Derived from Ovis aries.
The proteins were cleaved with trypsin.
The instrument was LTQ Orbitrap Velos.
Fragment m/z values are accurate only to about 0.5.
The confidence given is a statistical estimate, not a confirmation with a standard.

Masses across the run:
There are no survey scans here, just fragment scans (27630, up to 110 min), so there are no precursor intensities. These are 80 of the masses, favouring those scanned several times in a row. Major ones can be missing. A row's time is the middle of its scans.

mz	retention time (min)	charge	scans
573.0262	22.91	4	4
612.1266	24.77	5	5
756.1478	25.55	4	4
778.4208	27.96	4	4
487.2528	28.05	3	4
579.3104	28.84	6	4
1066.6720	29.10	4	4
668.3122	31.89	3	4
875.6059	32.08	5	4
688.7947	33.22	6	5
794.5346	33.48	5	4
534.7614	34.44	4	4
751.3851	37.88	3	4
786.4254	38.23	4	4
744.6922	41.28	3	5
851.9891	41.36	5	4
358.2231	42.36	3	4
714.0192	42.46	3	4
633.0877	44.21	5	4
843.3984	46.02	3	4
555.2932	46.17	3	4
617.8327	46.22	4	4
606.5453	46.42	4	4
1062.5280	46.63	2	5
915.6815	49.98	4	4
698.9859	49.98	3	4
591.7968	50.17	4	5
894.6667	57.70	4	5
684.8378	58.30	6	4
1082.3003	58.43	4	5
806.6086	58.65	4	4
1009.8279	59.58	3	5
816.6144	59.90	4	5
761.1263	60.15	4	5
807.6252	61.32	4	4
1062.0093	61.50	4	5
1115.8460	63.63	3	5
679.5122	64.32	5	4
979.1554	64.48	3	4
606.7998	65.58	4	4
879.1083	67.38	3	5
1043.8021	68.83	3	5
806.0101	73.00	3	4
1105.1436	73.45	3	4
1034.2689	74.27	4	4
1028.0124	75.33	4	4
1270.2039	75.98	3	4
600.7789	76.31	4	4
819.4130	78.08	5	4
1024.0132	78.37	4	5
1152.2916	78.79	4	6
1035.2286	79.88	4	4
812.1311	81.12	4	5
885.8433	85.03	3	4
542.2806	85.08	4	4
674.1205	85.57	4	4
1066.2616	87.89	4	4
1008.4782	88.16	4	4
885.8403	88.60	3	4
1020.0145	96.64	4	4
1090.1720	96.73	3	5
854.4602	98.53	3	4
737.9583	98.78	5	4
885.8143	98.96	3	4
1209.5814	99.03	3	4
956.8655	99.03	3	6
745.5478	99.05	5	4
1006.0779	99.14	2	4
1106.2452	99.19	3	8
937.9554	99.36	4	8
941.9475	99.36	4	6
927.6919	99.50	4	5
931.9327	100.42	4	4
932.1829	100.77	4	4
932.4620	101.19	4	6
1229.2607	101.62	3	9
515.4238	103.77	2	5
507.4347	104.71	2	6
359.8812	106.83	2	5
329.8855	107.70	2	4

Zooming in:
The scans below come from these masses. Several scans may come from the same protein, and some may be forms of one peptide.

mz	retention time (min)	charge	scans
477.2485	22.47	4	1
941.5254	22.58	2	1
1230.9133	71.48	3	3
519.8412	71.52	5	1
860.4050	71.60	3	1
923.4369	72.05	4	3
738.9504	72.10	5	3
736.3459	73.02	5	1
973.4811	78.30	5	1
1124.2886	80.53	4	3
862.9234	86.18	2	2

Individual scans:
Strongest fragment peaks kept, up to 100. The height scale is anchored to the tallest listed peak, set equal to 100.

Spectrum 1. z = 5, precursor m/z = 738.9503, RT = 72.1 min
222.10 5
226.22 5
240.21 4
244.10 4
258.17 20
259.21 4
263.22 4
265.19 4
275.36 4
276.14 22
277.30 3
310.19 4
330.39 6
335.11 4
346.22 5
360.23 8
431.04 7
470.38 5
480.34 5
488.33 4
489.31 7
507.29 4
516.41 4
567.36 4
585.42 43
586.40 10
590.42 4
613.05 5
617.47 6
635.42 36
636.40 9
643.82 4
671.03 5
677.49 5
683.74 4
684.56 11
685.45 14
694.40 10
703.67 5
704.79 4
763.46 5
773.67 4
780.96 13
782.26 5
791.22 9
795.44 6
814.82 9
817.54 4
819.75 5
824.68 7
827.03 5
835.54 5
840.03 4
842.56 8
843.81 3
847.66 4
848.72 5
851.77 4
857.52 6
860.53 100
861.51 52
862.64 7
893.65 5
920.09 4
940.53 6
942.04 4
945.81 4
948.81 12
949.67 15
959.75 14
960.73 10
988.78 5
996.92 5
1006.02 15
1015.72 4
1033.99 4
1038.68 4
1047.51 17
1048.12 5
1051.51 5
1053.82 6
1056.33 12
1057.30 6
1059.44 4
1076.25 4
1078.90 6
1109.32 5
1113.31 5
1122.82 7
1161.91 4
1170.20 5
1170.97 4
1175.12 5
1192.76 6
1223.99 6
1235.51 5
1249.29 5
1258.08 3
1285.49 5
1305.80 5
Proposed peptide: C[Propionamide]C[Carbamidomethyl]TESLVNRRPC[Carbamidomethyl]FSDLTLDETYVPKPFDEK
Probability correct: 70%
Could also be: none of these, probability 30%
From: Albumin (ALB, P14639), if the peptide is right
Annotation:
ion	m/z
y(2) +EK	276.14
y(5) +PFD	635.42
y(6) +K	763.46
y(7) +P	860.53
y(8) +V	959.75
y(13)^2	791.22
b(2) +C[Propionamide]C[Carbamidomethyl]	335.11
b(11)^2	694.40
b(15)^2	948.81
b(17)^2 +LT	1056.33
y(2)-18	258.17
y(7)-18	842.56
b(11)-18^2	685.45
y(5)+i	636.40
y(7)+i	861.51
y(8)+i	960.73

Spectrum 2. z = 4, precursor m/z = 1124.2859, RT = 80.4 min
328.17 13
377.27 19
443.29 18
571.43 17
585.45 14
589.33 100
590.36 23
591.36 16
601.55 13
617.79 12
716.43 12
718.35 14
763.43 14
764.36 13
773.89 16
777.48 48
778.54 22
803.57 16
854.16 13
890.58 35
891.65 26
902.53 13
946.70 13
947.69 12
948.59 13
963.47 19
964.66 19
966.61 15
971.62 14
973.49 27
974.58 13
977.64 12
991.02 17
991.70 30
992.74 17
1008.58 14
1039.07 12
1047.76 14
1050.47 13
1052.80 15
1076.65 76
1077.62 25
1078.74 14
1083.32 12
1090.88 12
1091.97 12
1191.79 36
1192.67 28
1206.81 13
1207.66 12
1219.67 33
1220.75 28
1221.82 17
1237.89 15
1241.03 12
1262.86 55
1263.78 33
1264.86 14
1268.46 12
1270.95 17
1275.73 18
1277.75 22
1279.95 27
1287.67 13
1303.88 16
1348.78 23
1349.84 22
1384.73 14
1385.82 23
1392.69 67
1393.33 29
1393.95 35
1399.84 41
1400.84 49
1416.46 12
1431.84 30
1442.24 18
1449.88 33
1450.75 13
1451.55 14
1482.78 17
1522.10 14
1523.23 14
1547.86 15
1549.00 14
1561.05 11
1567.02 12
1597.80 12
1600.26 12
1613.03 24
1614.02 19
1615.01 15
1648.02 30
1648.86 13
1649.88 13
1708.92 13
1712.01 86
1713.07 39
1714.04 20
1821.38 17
Proposed peptide: R[Methyl]PC[Carbamidomethyl]FSDLTLDETYVPKPFDEKFFTFHADIC[Carbamidomethyl]TLPDTEK
Probability correct: 45%
Could also be: RPC[Carbamidomethyl]FSD[Methyl]LTLDETYVPKPFDEKFFTFHADIC[Carbamidomethyl]TLPDTEK, probability 40%; none of these, probability 15%
Too few site-determining ions to place the modification firmly.
From: Albumin (ALB, P14639)
Annotation (first sequence):
ion	m/z
y(3) +TEK	377.27
y(5) +PD	589.33
y(7) +TL	803.57
y(8) +C[Carbamidomethyl]	963.47
y(9) +I	1076.65
y(10) +D	1191.79
y(11) +A	1262.86
y(12) +H	1399.84
y(14) +TF	1648.02
y(21)^2	1279.95
b(6)	777.48
b(7) +L	890.58
b(8) +T	991.70
b(10) +LD	1219.67
b(11) +E	1348.78
b(12) +T	1449.88
b(13) +Y	1613.03
b(14) +V	1712.01
y(5)-18	571.43
b(12)-18	1431.84
b(21)-18^2	1268.46
y(5)+i	590.36
b(6)+i	778.54
b(8)+i	992.74
y(9)+i	1077.62
y(10)+i	1192.67
b(10)+i	1220.75
y(11)+i	1263.78
b(11)+i	1349.84
b(12)+i	1450.75
b(13)+i	1614.02
y(14)+i	1648.86
b(14)+i	1713.07

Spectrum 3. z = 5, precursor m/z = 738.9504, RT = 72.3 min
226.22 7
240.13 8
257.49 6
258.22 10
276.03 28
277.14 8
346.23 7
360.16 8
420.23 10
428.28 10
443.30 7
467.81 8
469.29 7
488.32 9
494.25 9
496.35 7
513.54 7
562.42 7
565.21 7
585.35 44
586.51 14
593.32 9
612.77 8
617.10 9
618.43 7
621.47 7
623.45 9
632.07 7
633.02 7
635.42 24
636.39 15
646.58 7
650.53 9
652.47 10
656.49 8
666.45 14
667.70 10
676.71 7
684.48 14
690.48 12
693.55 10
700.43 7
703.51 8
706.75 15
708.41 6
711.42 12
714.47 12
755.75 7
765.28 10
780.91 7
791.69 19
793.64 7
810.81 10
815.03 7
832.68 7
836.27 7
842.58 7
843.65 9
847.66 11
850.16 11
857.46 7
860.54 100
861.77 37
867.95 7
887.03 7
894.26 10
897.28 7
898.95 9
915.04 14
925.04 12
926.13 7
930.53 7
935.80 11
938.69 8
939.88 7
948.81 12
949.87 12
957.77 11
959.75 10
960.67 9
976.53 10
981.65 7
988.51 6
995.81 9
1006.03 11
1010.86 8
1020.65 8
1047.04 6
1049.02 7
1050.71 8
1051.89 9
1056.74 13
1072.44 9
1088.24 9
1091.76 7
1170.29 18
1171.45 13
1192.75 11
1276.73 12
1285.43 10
Proposed peptide: C[Propionamide]C[Carbamidomethyl]TESLVNRRPC[Carbamidomethyl]FSDLTLDETYVPKPFDEK
Probability correct: 70%
Could also be: none of these, probability 30%
From: Albumin (ALB, P14639), if the peptide is right
Annotation:
ion	m/z
y(2) +EK	276.03
y(5) +PFD	635.42
y(7) +PK	860.54
y(8) +V	959.75
y(18)^2	1072.44
y(24)^3	976.53
b(4)	565.21
b(5) +S	652.47
b(6) +L	765.28
b(19)^2	1170.29
b(21)^2 +ET	1285.43
y(2)-18	258.22
y(5)-17	618.43
y(7)-18	842.58

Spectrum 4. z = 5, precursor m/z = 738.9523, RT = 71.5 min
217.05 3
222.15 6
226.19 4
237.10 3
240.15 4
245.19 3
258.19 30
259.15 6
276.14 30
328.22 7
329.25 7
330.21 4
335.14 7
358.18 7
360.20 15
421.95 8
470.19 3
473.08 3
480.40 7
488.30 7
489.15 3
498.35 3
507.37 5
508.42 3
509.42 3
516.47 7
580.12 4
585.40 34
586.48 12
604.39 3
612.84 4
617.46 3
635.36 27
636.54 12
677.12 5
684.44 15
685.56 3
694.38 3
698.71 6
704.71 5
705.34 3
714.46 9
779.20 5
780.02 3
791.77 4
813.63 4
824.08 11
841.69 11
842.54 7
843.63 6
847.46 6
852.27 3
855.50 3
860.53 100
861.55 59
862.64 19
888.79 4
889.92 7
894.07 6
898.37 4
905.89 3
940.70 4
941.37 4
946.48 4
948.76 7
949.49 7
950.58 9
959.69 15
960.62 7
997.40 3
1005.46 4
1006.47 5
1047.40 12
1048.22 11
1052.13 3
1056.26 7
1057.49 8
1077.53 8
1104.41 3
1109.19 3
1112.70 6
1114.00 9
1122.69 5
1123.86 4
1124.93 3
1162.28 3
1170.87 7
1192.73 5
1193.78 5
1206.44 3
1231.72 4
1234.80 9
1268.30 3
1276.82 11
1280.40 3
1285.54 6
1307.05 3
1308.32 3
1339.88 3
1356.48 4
Proposed peptide: unknown

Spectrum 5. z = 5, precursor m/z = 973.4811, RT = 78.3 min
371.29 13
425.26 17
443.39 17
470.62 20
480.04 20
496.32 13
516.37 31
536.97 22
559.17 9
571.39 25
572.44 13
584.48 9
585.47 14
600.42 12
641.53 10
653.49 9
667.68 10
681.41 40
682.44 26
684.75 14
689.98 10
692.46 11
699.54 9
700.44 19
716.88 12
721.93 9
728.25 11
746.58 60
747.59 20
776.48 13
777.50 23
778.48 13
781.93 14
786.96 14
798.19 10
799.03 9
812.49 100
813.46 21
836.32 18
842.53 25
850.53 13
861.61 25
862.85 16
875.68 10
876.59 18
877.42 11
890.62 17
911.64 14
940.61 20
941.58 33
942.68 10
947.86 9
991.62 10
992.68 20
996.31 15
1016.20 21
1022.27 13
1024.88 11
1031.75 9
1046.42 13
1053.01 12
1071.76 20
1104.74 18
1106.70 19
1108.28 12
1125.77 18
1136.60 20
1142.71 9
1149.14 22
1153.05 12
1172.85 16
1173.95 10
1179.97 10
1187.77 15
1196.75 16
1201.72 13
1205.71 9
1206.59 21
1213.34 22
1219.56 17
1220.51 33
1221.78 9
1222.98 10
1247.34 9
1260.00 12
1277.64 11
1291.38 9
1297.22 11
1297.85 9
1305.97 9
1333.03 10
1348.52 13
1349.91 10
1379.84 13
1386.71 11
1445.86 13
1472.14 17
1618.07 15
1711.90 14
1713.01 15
Proposed peptide: R[Methyl]PC[Carbamidomethyl]FSDLTLDETYVPKPFDEKFFTFHADIC[Carbamidomethyl]TLPDTEKQIK
Probability correct: 20%
Could also be: RPC[Carbamidomethyl]FSD[Methyl]LTLDETYVPKPFDEKFFTFHADIC[Carbamidomethyl]TLPDTEKQIK, probability 15%; none of these, probability 65%
Too few site-determining ions to place the modification firmly.
From: Albumin (ALB, P14639), if the peptide is right
Annotation (first sequence):
ion	m/z
y(4)	516.37
y(6) +TE	746.58
y(7) +D	861.61
y(8)^2 +P	480.04
y(9) +L	1071.76
y(10) +T	1172.85
y(12) +IC[Carbamidomethyl]	1445.86
y(20)^2	1220.51
b(6)	777.50
b(7) +L	890.62
b(8) +T	991.62
b(8)^2	496.32
b(9) +L	1104.74
b(14)	1711.90
b(20)^2	1213.34
y(8)-18	940.61
y(8)-17	941.58
b(10)-18	1201.72
y(6)+i	747.59
b(6)+i	778.48
y(8)-17+i	942.68
y(10)+i	1173.95
b(14)+i	1713.01

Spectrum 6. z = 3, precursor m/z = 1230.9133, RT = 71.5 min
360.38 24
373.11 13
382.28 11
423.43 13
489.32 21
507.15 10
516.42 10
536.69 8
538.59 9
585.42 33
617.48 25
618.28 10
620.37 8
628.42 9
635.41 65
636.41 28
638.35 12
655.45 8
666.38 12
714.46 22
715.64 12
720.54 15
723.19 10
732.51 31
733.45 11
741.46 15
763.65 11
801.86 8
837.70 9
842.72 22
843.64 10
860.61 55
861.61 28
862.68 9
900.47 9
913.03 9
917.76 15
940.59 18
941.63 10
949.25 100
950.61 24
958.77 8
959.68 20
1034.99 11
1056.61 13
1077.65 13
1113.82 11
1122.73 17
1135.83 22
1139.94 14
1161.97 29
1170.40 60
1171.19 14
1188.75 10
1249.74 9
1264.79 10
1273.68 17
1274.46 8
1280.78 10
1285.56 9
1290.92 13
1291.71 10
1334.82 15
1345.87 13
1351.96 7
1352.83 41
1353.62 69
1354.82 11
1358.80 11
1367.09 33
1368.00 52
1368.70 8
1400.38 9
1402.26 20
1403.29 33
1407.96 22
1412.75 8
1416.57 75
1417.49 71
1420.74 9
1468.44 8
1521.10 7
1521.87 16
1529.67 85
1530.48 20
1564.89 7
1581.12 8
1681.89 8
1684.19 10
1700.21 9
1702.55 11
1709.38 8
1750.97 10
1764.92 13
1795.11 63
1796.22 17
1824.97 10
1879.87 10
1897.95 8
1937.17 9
Proposed peptide: unidentified

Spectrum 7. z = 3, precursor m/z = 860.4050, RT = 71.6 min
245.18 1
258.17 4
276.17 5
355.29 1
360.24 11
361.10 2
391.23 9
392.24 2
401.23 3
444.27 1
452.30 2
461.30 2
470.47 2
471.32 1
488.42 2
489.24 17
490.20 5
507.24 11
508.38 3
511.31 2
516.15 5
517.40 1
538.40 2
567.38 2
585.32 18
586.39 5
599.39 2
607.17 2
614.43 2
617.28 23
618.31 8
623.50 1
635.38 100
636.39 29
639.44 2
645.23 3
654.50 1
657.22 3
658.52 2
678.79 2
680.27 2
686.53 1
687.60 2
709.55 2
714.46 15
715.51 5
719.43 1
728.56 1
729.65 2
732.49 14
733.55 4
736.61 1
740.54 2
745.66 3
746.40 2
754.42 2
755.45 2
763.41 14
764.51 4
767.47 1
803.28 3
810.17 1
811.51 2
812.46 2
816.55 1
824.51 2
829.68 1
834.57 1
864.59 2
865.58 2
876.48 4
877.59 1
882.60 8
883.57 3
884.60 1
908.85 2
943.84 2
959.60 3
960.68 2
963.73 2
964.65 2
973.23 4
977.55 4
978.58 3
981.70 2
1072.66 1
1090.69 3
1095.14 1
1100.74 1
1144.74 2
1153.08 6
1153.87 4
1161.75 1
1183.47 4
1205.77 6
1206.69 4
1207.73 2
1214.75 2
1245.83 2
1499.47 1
Proposed peptide: unknown

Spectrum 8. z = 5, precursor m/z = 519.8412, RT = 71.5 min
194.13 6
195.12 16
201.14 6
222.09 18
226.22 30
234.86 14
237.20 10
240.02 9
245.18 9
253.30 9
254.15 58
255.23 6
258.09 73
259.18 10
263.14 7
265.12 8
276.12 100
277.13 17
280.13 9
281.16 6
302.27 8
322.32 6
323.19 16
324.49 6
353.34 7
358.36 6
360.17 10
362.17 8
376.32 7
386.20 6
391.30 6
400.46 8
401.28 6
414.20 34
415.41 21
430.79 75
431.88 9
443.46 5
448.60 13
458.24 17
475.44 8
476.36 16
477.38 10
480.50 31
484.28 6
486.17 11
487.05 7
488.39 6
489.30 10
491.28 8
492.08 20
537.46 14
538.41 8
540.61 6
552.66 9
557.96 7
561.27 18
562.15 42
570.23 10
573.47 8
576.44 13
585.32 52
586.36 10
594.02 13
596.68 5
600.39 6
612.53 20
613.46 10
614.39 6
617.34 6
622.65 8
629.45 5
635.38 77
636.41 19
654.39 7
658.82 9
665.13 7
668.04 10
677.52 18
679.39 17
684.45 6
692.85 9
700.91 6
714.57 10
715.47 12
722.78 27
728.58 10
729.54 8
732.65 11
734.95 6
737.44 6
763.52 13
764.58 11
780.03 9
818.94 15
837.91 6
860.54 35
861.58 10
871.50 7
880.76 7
Proposed peptide: RPC[Carbamidomethyl]FSDLTLDETYVPKPFDEK + a calcium ion in place of two protons (+37.947 Da) (site open)
Probability correct: 90%
From: Albumin (ALB, P14639)
Annotation:
ion	m/z
y(2) +EK	276.12
y(3) +D	391.30
y(5) +PF	635.38
y(7)^2 +PK	430.79
y(8)^2 +V	480.50
y(10)^2 +TY	612.53
b(2) +RP	254.15
b(3) +C[Carbamidomethyl]	414.20
b(4) +F	561.27
b(8)^2	489.30
b(12)^2	737.44
b(13)^2 +Y	818.94
y(5)-18	617.34
a(2)	226.22
a(3)	386.20
y(7) or y(14)^2	860.54
y(5)+i	636.41

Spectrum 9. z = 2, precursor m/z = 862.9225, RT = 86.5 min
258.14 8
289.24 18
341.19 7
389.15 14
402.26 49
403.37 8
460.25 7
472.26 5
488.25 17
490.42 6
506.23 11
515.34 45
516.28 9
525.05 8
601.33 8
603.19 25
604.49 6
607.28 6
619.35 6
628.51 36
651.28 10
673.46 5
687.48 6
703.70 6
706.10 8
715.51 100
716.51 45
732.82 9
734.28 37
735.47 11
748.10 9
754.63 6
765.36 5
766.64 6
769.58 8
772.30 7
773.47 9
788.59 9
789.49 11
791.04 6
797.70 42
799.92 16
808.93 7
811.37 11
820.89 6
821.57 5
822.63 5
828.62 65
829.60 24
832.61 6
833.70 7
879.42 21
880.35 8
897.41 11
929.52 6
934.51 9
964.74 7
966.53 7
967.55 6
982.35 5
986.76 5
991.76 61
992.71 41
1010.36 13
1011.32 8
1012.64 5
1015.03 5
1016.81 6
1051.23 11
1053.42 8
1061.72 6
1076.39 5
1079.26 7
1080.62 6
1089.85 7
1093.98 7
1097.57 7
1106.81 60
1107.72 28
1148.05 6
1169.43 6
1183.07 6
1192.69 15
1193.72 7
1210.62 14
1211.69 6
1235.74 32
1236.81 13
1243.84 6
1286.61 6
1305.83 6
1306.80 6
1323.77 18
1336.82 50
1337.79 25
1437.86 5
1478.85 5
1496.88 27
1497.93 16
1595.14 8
Proposed peptide: MPC[Carbamidomethyl]TEDYLSLILNR
Probability correct: 99%
From: Albumin (ALB, P14639)
Annotation:
ion	m/z
y(2) +NR	289.24
y(3) +L	402.26
y(4) +I	515.34
y(5) +L	628.51
y(6) +S	715.51
y(7) +L	828.62
y(8) +Y	991.76
y(9) +D	1106.81
y(10) +E	1235.74
y(11) +T	1336.82
y(12) +C[Carbamidomethyl]	1496.88
y(13)^2 +P	797.70
b(3) +MPC[Carbamidomethyl]	389.15
b(5) +TE	619.35
b(6) +D	734.28
b(7) +Y	897.41
b(8) +L	1010.36
b(9) +S	1097.57
b(10) +L	1210.62
b(11) +I	1323.77
y(12)-18	1478.85
y(13)-18^2	788.59
b(4)-18	472.26
b(5)-18	601.33
b(7)-18	879.42
y(3)+i	403.37
y(4)+i	516.28
y(6)+i	716.51
b(6)+i	735.47
y(7)+i	829.60
b(7)-18+i	880.35
y(8)+i	992.71
b(8)+i	1011.32
y(9)+i	1107.72
b(10)+i	1211.69
y(10)+i	1236.81
y(11)+i	1337.79
y(12)+i	1497.93

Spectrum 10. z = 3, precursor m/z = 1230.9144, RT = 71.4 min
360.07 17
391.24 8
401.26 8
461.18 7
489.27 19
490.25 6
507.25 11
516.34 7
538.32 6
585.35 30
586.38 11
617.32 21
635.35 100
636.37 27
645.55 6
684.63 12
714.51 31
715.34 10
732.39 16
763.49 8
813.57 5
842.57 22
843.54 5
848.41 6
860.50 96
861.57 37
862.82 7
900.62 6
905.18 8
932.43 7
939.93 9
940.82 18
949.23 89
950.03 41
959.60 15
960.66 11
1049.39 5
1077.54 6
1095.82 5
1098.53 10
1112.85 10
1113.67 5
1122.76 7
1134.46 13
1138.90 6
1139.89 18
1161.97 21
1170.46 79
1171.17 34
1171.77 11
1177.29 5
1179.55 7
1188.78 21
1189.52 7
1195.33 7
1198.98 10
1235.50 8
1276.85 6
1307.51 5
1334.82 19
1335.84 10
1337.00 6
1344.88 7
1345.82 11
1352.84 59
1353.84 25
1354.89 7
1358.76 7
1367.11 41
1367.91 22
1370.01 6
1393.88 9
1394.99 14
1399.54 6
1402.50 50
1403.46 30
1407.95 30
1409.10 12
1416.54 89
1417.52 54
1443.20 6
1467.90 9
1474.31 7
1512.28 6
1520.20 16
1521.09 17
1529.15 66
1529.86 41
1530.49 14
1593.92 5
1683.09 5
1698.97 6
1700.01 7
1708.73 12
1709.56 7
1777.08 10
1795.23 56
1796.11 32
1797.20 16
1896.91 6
Proposed peptide: C[Propionamide]C[Carbamidomethyl]TESLVNRRPC[Carbamidomethyl]FSDLTLDETYVPKPFDEK
Probability correct: 35%
Could also be: none of these, probability 65%
From: Albumin (ALB, P14639), if the peptide is right
Annotation:
ion	m/z
y(3) +DEK	391.24
y(4) +F	538.32
y(5) +P	635.35
y(6) +K	763.49
y(7) +P	860.50
y(8) +V	959.60
y(9) +Y	1122.76
y(11) +ET	1352.84
y(12) +D	1467.90
y(15) +LTL	1795.23
b(9)	1134.46
b(15)	1896.91
b(15)^2	949.23
b(18)^2 +LTL	1112.85
b(19)^2 +D	1170.46
b(23)^2	1416.54
b(25)^2 +PK	1529.15
b(28)^2 +PFD	1708.73
y(5)-18	617.32
y(7)-18	842.57
y(11)-18	1334.82
b(12)-18	1529.86
b(15)-18^2	939.93
y(5)+i	636.37
y(7)+i	861.57
y(8)+i	960.66
y(11)-18+i	1335.84
y(11)+i	1353.84
y(15)+i	1796.11

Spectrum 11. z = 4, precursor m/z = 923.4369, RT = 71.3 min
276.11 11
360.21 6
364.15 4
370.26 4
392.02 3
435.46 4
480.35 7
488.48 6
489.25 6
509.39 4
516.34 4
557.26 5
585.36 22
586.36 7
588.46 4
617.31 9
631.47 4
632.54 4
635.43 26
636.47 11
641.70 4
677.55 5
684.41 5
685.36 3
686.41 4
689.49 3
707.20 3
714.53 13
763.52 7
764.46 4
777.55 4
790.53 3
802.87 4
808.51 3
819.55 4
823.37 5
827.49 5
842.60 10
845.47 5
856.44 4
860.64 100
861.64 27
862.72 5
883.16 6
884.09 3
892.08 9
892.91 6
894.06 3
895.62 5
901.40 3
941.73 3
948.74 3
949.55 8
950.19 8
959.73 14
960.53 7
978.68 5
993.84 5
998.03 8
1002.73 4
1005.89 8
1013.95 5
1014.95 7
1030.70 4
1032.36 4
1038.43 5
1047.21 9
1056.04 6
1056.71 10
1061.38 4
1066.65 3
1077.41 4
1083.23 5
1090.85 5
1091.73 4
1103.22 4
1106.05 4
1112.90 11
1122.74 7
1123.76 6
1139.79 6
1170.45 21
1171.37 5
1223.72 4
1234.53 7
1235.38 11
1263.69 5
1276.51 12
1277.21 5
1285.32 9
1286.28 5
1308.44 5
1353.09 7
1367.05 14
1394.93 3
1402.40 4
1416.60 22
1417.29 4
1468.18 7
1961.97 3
Proposed peptide: no reliable match

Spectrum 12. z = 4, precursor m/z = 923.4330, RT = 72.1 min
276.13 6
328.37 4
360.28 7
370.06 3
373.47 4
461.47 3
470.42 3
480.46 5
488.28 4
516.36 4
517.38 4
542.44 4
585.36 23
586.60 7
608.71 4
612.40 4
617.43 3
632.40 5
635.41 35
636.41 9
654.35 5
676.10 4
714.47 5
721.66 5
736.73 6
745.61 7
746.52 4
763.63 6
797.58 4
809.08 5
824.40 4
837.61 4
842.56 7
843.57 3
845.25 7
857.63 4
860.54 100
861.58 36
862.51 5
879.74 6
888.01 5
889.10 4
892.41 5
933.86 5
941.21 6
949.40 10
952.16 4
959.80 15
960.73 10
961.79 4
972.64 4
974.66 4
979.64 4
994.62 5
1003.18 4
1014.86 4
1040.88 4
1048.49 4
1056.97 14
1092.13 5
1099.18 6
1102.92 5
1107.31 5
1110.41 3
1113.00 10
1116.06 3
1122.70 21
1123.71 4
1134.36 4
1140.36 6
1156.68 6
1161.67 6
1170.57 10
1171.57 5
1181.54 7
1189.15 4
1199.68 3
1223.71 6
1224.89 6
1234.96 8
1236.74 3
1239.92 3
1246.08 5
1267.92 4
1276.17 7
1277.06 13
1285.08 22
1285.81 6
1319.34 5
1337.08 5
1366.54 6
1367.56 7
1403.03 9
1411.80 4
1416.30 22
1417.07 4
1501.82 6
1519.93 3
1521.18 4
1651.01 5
Proposed peptide: C[Carbamidomethyl]C[Carbamidomethyl]TE[Methyl]SLVNRRPC[Carbamidomethyl]FSDLTLDETYVPKPFDEK
Probability correct: 10%
Could also be: C[Carbamidomethyl]C[Carbamidomethyl]TESLVNR[Methyl]RPC[Carbamidomethyl]FSDLTLDETYVPKPFDEK, probability 5%; C[Carbamidomethyl]C[Carbamidomethyl]TESLVNRR[Methyl]PC[Carbamidomethyl]FSDLTLDETYVPKPFDEK, probability 5%; C[Carbamidomethyl]C[Carbamidomethyl]TESLVNRRPC[Carbamidomethyl]FSD[Methyl]LTLDETYVPKPFDEK, probability 5%; none of these, probability 75%
Too few site-determining ions to place the modification firmly.
From: Albumin (ALB, P14639), if the peptide is right
Annotation (first sequence):
ion	m/z
y(2) +EK	276.13
y(5) +PFD	635.41
y(6) +K	763.63
y(7) +P	860.54
y(8) +V	959.80
y(9) +Y	1122.70
y(10) +T	1223.71
b(15)^2	949.40
b(18)^2 +LTL	1113.00
b(20)^2 +DE	1234.96
b(21)^2 +T	1285.08
b(23)^2 +YV	1416.30
b(27)^2	1651.01
y(5)-18	617.43
y(7)-18	842.56
y(5)+i	636.41
y(7)+i	861.58
y(8)+i	960.73
y(9)+i	1123.71
y(10)+i	1224.89

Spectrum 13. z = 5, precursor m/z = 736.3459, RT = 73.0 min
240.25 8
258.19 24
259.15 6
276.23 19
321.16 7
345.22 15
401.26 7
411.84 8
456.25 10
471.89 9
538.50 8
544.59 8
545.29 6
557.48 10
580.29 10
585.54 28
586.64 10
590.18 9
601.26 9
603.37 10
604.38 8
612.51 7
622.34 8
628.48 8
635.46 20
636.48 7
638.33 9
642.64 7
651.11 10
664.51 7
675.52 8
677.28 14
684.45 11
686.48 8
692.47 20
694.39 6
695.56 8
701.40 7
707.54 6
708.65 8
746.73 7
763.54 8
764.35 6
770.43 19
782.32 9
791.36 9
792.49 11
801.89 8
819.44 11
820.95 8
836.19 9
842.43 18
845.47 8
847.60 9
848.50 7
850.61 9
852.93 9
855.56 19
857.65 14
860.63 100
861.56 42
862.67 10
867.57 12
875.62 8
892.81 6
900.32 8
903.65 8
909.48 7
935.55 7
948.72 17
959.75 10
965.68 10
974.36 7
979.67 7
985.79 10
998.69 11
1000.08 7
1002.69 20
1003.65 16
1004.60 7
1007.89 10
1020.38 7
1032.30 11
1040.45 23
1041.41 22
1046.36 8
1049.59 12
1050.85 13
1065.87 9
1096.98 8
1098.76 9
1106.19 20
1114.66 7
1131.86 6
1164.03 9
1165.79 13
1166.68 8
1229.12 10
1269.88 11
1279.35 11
Relative to scan 8, the neutral mass is about 1082.52 Da heavier. Shared peaks include that scan's y(2), y(5) and y(10)^2.
Proposed peptide: C[Carbamidomethyl]C[Carbamidomethyl]TESLVN[Deamidated]RRPC[Carbamidomethyl]FSDLTLDETYVPKPFDEK
Probability correct: 75%
Could also be: C[Carbamidomethyl]C[Carbamidomethyl]TESLVNRRPC[Carbamidomethyl]FSDLTLDETYVPKPFDEK isolated at M+1, probability 10%; none of these, probability 15%
The 1 Da shift has two readings: isotope or deamidation.
From: Albumin (ALB, P14639), if the peptide is right
Annotation (first sequence):
ion	m/z
y(2) +EK	276.23
y(4) +FD	538.50
y(5) +P	635.46
y(6) +K	763.54
y(7) +P	860.63
y(8) +V	959.75
y(10)^2 +TY	612.51
y(21)^2	1279.35
b(2) +C[Carbamidomethyl]C[Carbamidomethyl]	321.16
b(5) +TES	638.33
b(7) +LV	850.61
b(8) +N[Deamidated]	965.68
b(17)^2	1049.59
b(18)^2 +L	1106.19
y(2)-18	258.19
y(5)+i	636.48
y(7)+i	861.56

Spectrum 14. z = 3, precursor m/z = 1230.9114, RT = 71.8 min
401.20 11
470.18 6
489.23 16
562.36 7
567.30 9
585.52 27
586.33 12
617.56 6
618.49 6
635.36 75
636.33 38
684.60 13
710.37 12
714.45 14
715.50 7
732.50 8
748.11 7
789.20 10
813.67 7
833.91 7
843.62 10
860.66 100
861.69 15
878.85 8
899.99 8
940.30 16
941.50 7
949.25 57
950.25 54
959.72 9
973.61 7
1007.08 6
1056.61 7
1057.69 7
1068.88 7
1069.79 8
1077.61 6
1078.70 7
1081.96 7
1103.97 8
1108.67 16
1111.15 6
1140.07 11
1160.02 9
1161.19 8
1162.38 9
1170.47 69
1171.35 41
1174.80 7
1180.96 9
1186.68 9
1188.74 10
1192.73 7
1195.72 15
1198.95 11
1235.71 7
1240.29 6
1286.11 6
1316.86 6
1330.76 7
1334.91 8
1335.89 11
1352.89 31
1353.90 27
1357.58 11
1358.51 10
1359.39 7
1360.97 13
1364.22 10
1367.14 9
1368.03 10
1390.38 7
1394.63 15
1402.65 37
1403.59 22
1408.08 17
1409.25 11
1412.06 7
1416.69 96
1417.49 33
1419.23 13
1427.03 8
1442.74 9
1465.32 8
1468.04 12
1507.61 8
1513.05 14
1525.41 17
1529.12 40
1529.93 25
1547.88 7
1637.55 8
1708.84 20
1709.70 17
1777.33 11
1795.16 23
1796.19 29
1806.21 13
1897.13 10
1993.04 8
Proposed peptide: C[Carbamidomethyl]C[Carbamidomethyl]TESLVNRRPC[Carbamidomethyl]FSD[Methyl]LTLDETYVPKPFDEK
Probability correct: 15%
Could also be: C[Carbamidomethyl]C[Carbamidomethyl]TESLVNRR[Methyl]PC[Carbamidomethyl]FSDLTLDETYVPKPFDEK, probability 10%; C[Carbamidomethyl]C[Carbamidomethyl]TE[Methyl]SLVNRRPC[Carbamidomethyl]FSDLTLDETYVPKPFDEK, probability 5%; C[Carbamidomethyl]C[Carbamidomethyl]TESLVNR[Methyl]RPC[Carbamidomethyl]FSDLTLDETYVPKPFDEK, probability 5%; none of these, probability 65%
Too few site-determining ions to place the modification firmly.
From: Albumin (ALB, P14639), if the peptide is right
Annotation (first sequence):
ion	m/z
y(5)	635.36
y(7) +PK	860.66
y(8) +V	959.72
y(11) +ETY	1352.89
y(12) +D	1468.04
y(15) +LTL	1795.16
y(19)^2	1160.02
y(21)^2 +RP	1286.11
y(22)^2 +R	1364.22
b(15)	1897.13
b(15)^2	949.25
b(19)^2	1170.47
b(25)^2	1529.12
y(5)-18	617.56
y(7)-17	843.62
y(11)-18	1334.91
y(11)-17	1335.89
b(15)-18^2	940.30
y(5)+i	636.33
y(7)+i	861.69
y(11)+i	1353.90
y(15)+i	1796.19

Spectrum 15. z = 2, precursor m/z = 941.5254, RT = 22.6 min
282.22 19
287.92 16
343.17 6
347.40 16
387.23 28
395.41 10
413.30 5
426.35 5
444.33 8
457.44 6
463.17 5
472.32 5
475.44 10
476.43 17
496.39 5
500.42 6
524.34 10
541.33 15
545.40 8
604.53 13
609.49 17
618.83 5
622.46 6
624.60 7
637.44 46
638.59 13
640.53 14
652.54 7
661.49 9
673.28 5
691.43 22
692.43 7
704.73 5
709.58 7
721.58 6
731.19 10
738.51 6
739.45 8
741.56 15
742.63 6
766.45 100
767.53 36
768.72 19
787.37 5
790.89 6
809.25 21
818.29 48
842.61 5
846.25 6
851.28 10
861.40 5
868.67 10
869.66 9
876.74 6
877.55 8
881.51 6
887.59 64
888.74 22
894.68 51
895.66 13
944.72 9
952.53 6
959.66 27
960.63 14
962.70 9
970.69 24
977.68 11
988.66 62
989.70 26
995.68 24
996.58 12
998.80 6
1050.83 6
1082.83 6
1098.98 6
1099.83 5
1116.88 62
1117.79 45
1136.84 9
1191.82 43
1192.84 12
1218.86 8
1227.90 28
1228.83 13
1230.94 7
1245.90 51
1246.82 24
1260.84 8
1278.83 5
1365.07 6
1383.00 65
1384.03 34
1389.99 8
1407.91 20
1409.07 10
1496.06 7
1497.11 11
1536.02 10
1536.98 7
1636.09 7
Proposed peptide: LC[Propionamide]VLHEKTPVSEKVTK
Probability correct: 75%
Could also be: none of these, probability 25%
From: Albumin (ALB, P14639), if the peptide is right
Annotation:
ion	m/z
y(3) +VTK	347.40
y(4) +K	475.44
y(5) +E	604.53
y(6) +S	691.43
y(8) +PV	887.59
y(8)^2	444.33
y(9) +T	988.66
y(10) +K	1116.88
y(11) +E	1245.90
y(12) +H	1383.00
y(13) +L	1496.06
b(3) +LC[Propionamide]V	387.23
b(4) +L	500.42
b(5) +H	637.44
b(6) +E	766.45
b(7) +K	894.68
b(8) +T	995.68
b(10) +PV	1191.82
b(11) +S	1278.83
b(12) +E	1407.91
b(13) +K	1536.02
b(14)^2 +V	818.29
b(15)^2 +T	868.67
y(4)-18	457.44
y(9)-18	970.69
y(11)-18	1227.90
b(7)-17	877.55
b(8)-18	977.68
b(11)-18	1260.84
b(12)-18	1389.99
a(4)	472.32
a(5)	609.49
a(6)	738.51
b(5)+i	638.59
y(6)+i	692.43
b(6)+i	767.53
y(8)+i	888.74
b(7)+i	895.66
y(9)+i	989.70
b(8)+i	996.58
y(10)+i	1117.79
b(10)+i	1192.84
y(11)-18+i	1228.83
y(11)+i	1246.82
y(12)+i	1384.03
b(12)+i	1409.07
b(13)+i	1536.98

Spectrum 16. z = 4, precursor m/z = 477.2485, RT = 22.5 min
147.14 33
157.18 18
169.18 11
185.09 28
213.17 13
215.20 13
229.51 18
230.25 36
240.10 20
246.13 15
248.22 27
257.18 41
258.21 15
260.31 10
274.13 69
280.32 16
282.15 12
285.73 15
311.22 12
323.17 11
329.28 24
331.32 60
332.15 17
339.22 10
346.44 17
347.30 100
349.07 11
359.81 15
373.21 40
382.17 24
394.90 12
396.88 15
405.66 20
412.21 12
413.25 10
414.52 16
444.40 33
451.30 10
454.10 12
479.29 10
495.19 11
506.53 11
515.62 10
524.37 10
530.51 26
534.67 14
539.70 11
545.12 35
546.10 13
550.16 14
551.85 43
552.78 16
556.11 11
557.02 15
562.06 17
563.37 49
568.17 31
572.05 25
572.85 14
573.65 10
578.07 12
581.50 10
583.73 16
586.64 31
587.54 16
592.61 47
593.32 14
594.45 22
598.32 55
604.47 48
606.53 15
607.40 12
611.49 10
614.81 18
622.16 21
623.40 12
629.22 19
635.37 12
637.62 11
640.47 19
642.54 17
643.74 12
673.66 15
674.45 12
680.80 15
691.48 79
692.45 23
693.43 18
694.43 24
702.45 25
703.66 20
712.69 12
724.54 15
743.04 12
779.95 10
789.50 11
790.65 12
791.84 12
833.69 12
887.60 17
Proposed peptide: no confident match

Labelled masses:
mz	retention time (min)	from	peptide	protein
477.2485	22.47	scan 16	not assigned	-
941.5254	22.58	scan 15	LC[Propionamide]VLHEKTPVSEKVTK (uncertain)	ALB, if the peptide is right
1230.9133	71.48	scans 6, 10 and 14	C[Propionamide]C[Carbamidomethyl]TESLVNRRPC[Carbamidomethyl]FSDLTLDETYVPKPFDEK (only a guess)	ALB, if the peptide is right
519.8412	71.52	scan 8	RPC[Carbamidomethyl]FSDLTLDETYVPKPFDEK with a calcium ion in place of two protons (+37.947 Da) (unlocalised)	ALB
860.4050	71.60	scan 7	not assigned	-
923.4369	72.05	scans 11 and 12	C[Carbamidomethyl]C[Carbamidomethyl]TE[Methyl]SLVNRRPC[Carbamidomethyl]FSDLTLDETYVPKPFDEK (only a guess)	ALB, if the peptide is right
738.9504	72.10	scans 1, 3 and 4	C[Propionamide]C[Carbamidomethyl]TESLVNRRPC[Carbamidomethyl]FSDLTLDETYVPKPFDEK (uncertain)	ALB, if the peptide is right
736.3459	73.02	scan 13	C[Carbamidomethyl]C[Carbamidomethyl]TESLVN[Deamidated]RRPC[Carbamidomethyl]FSDLTLDETYVPKPFDEK (uncertain)	ALB, if the peptide is right
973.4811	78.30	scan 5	R[Methyl]PC[Carbamidomethyl]FSDLTLDETYVPKPFDEKFFTFHADIC[Carbamidomethyl]TLPDTEKQIK (only a guess)	ALB, if the peptide is right
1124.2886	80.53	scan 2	R[Methyl]PC[Carbamidomethyl]FSDLTLDETYVPKPFDEKFFTFHADIC[Carbamidomethyl]TLPDTEK (site uncertain)	ALB
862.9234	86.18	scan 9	MPC[Carbamidomethyl]TEDYLSLILNR	ALB

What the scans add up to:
- Scans 2, 8 and 9: 3 peptides of Albumin (ALB, P14639). These scans cover residues 469-482 and 508-544 of its 607 residues. Scans 1, 3, 5, 10, 12, 13, 14 and 15 may belong here too.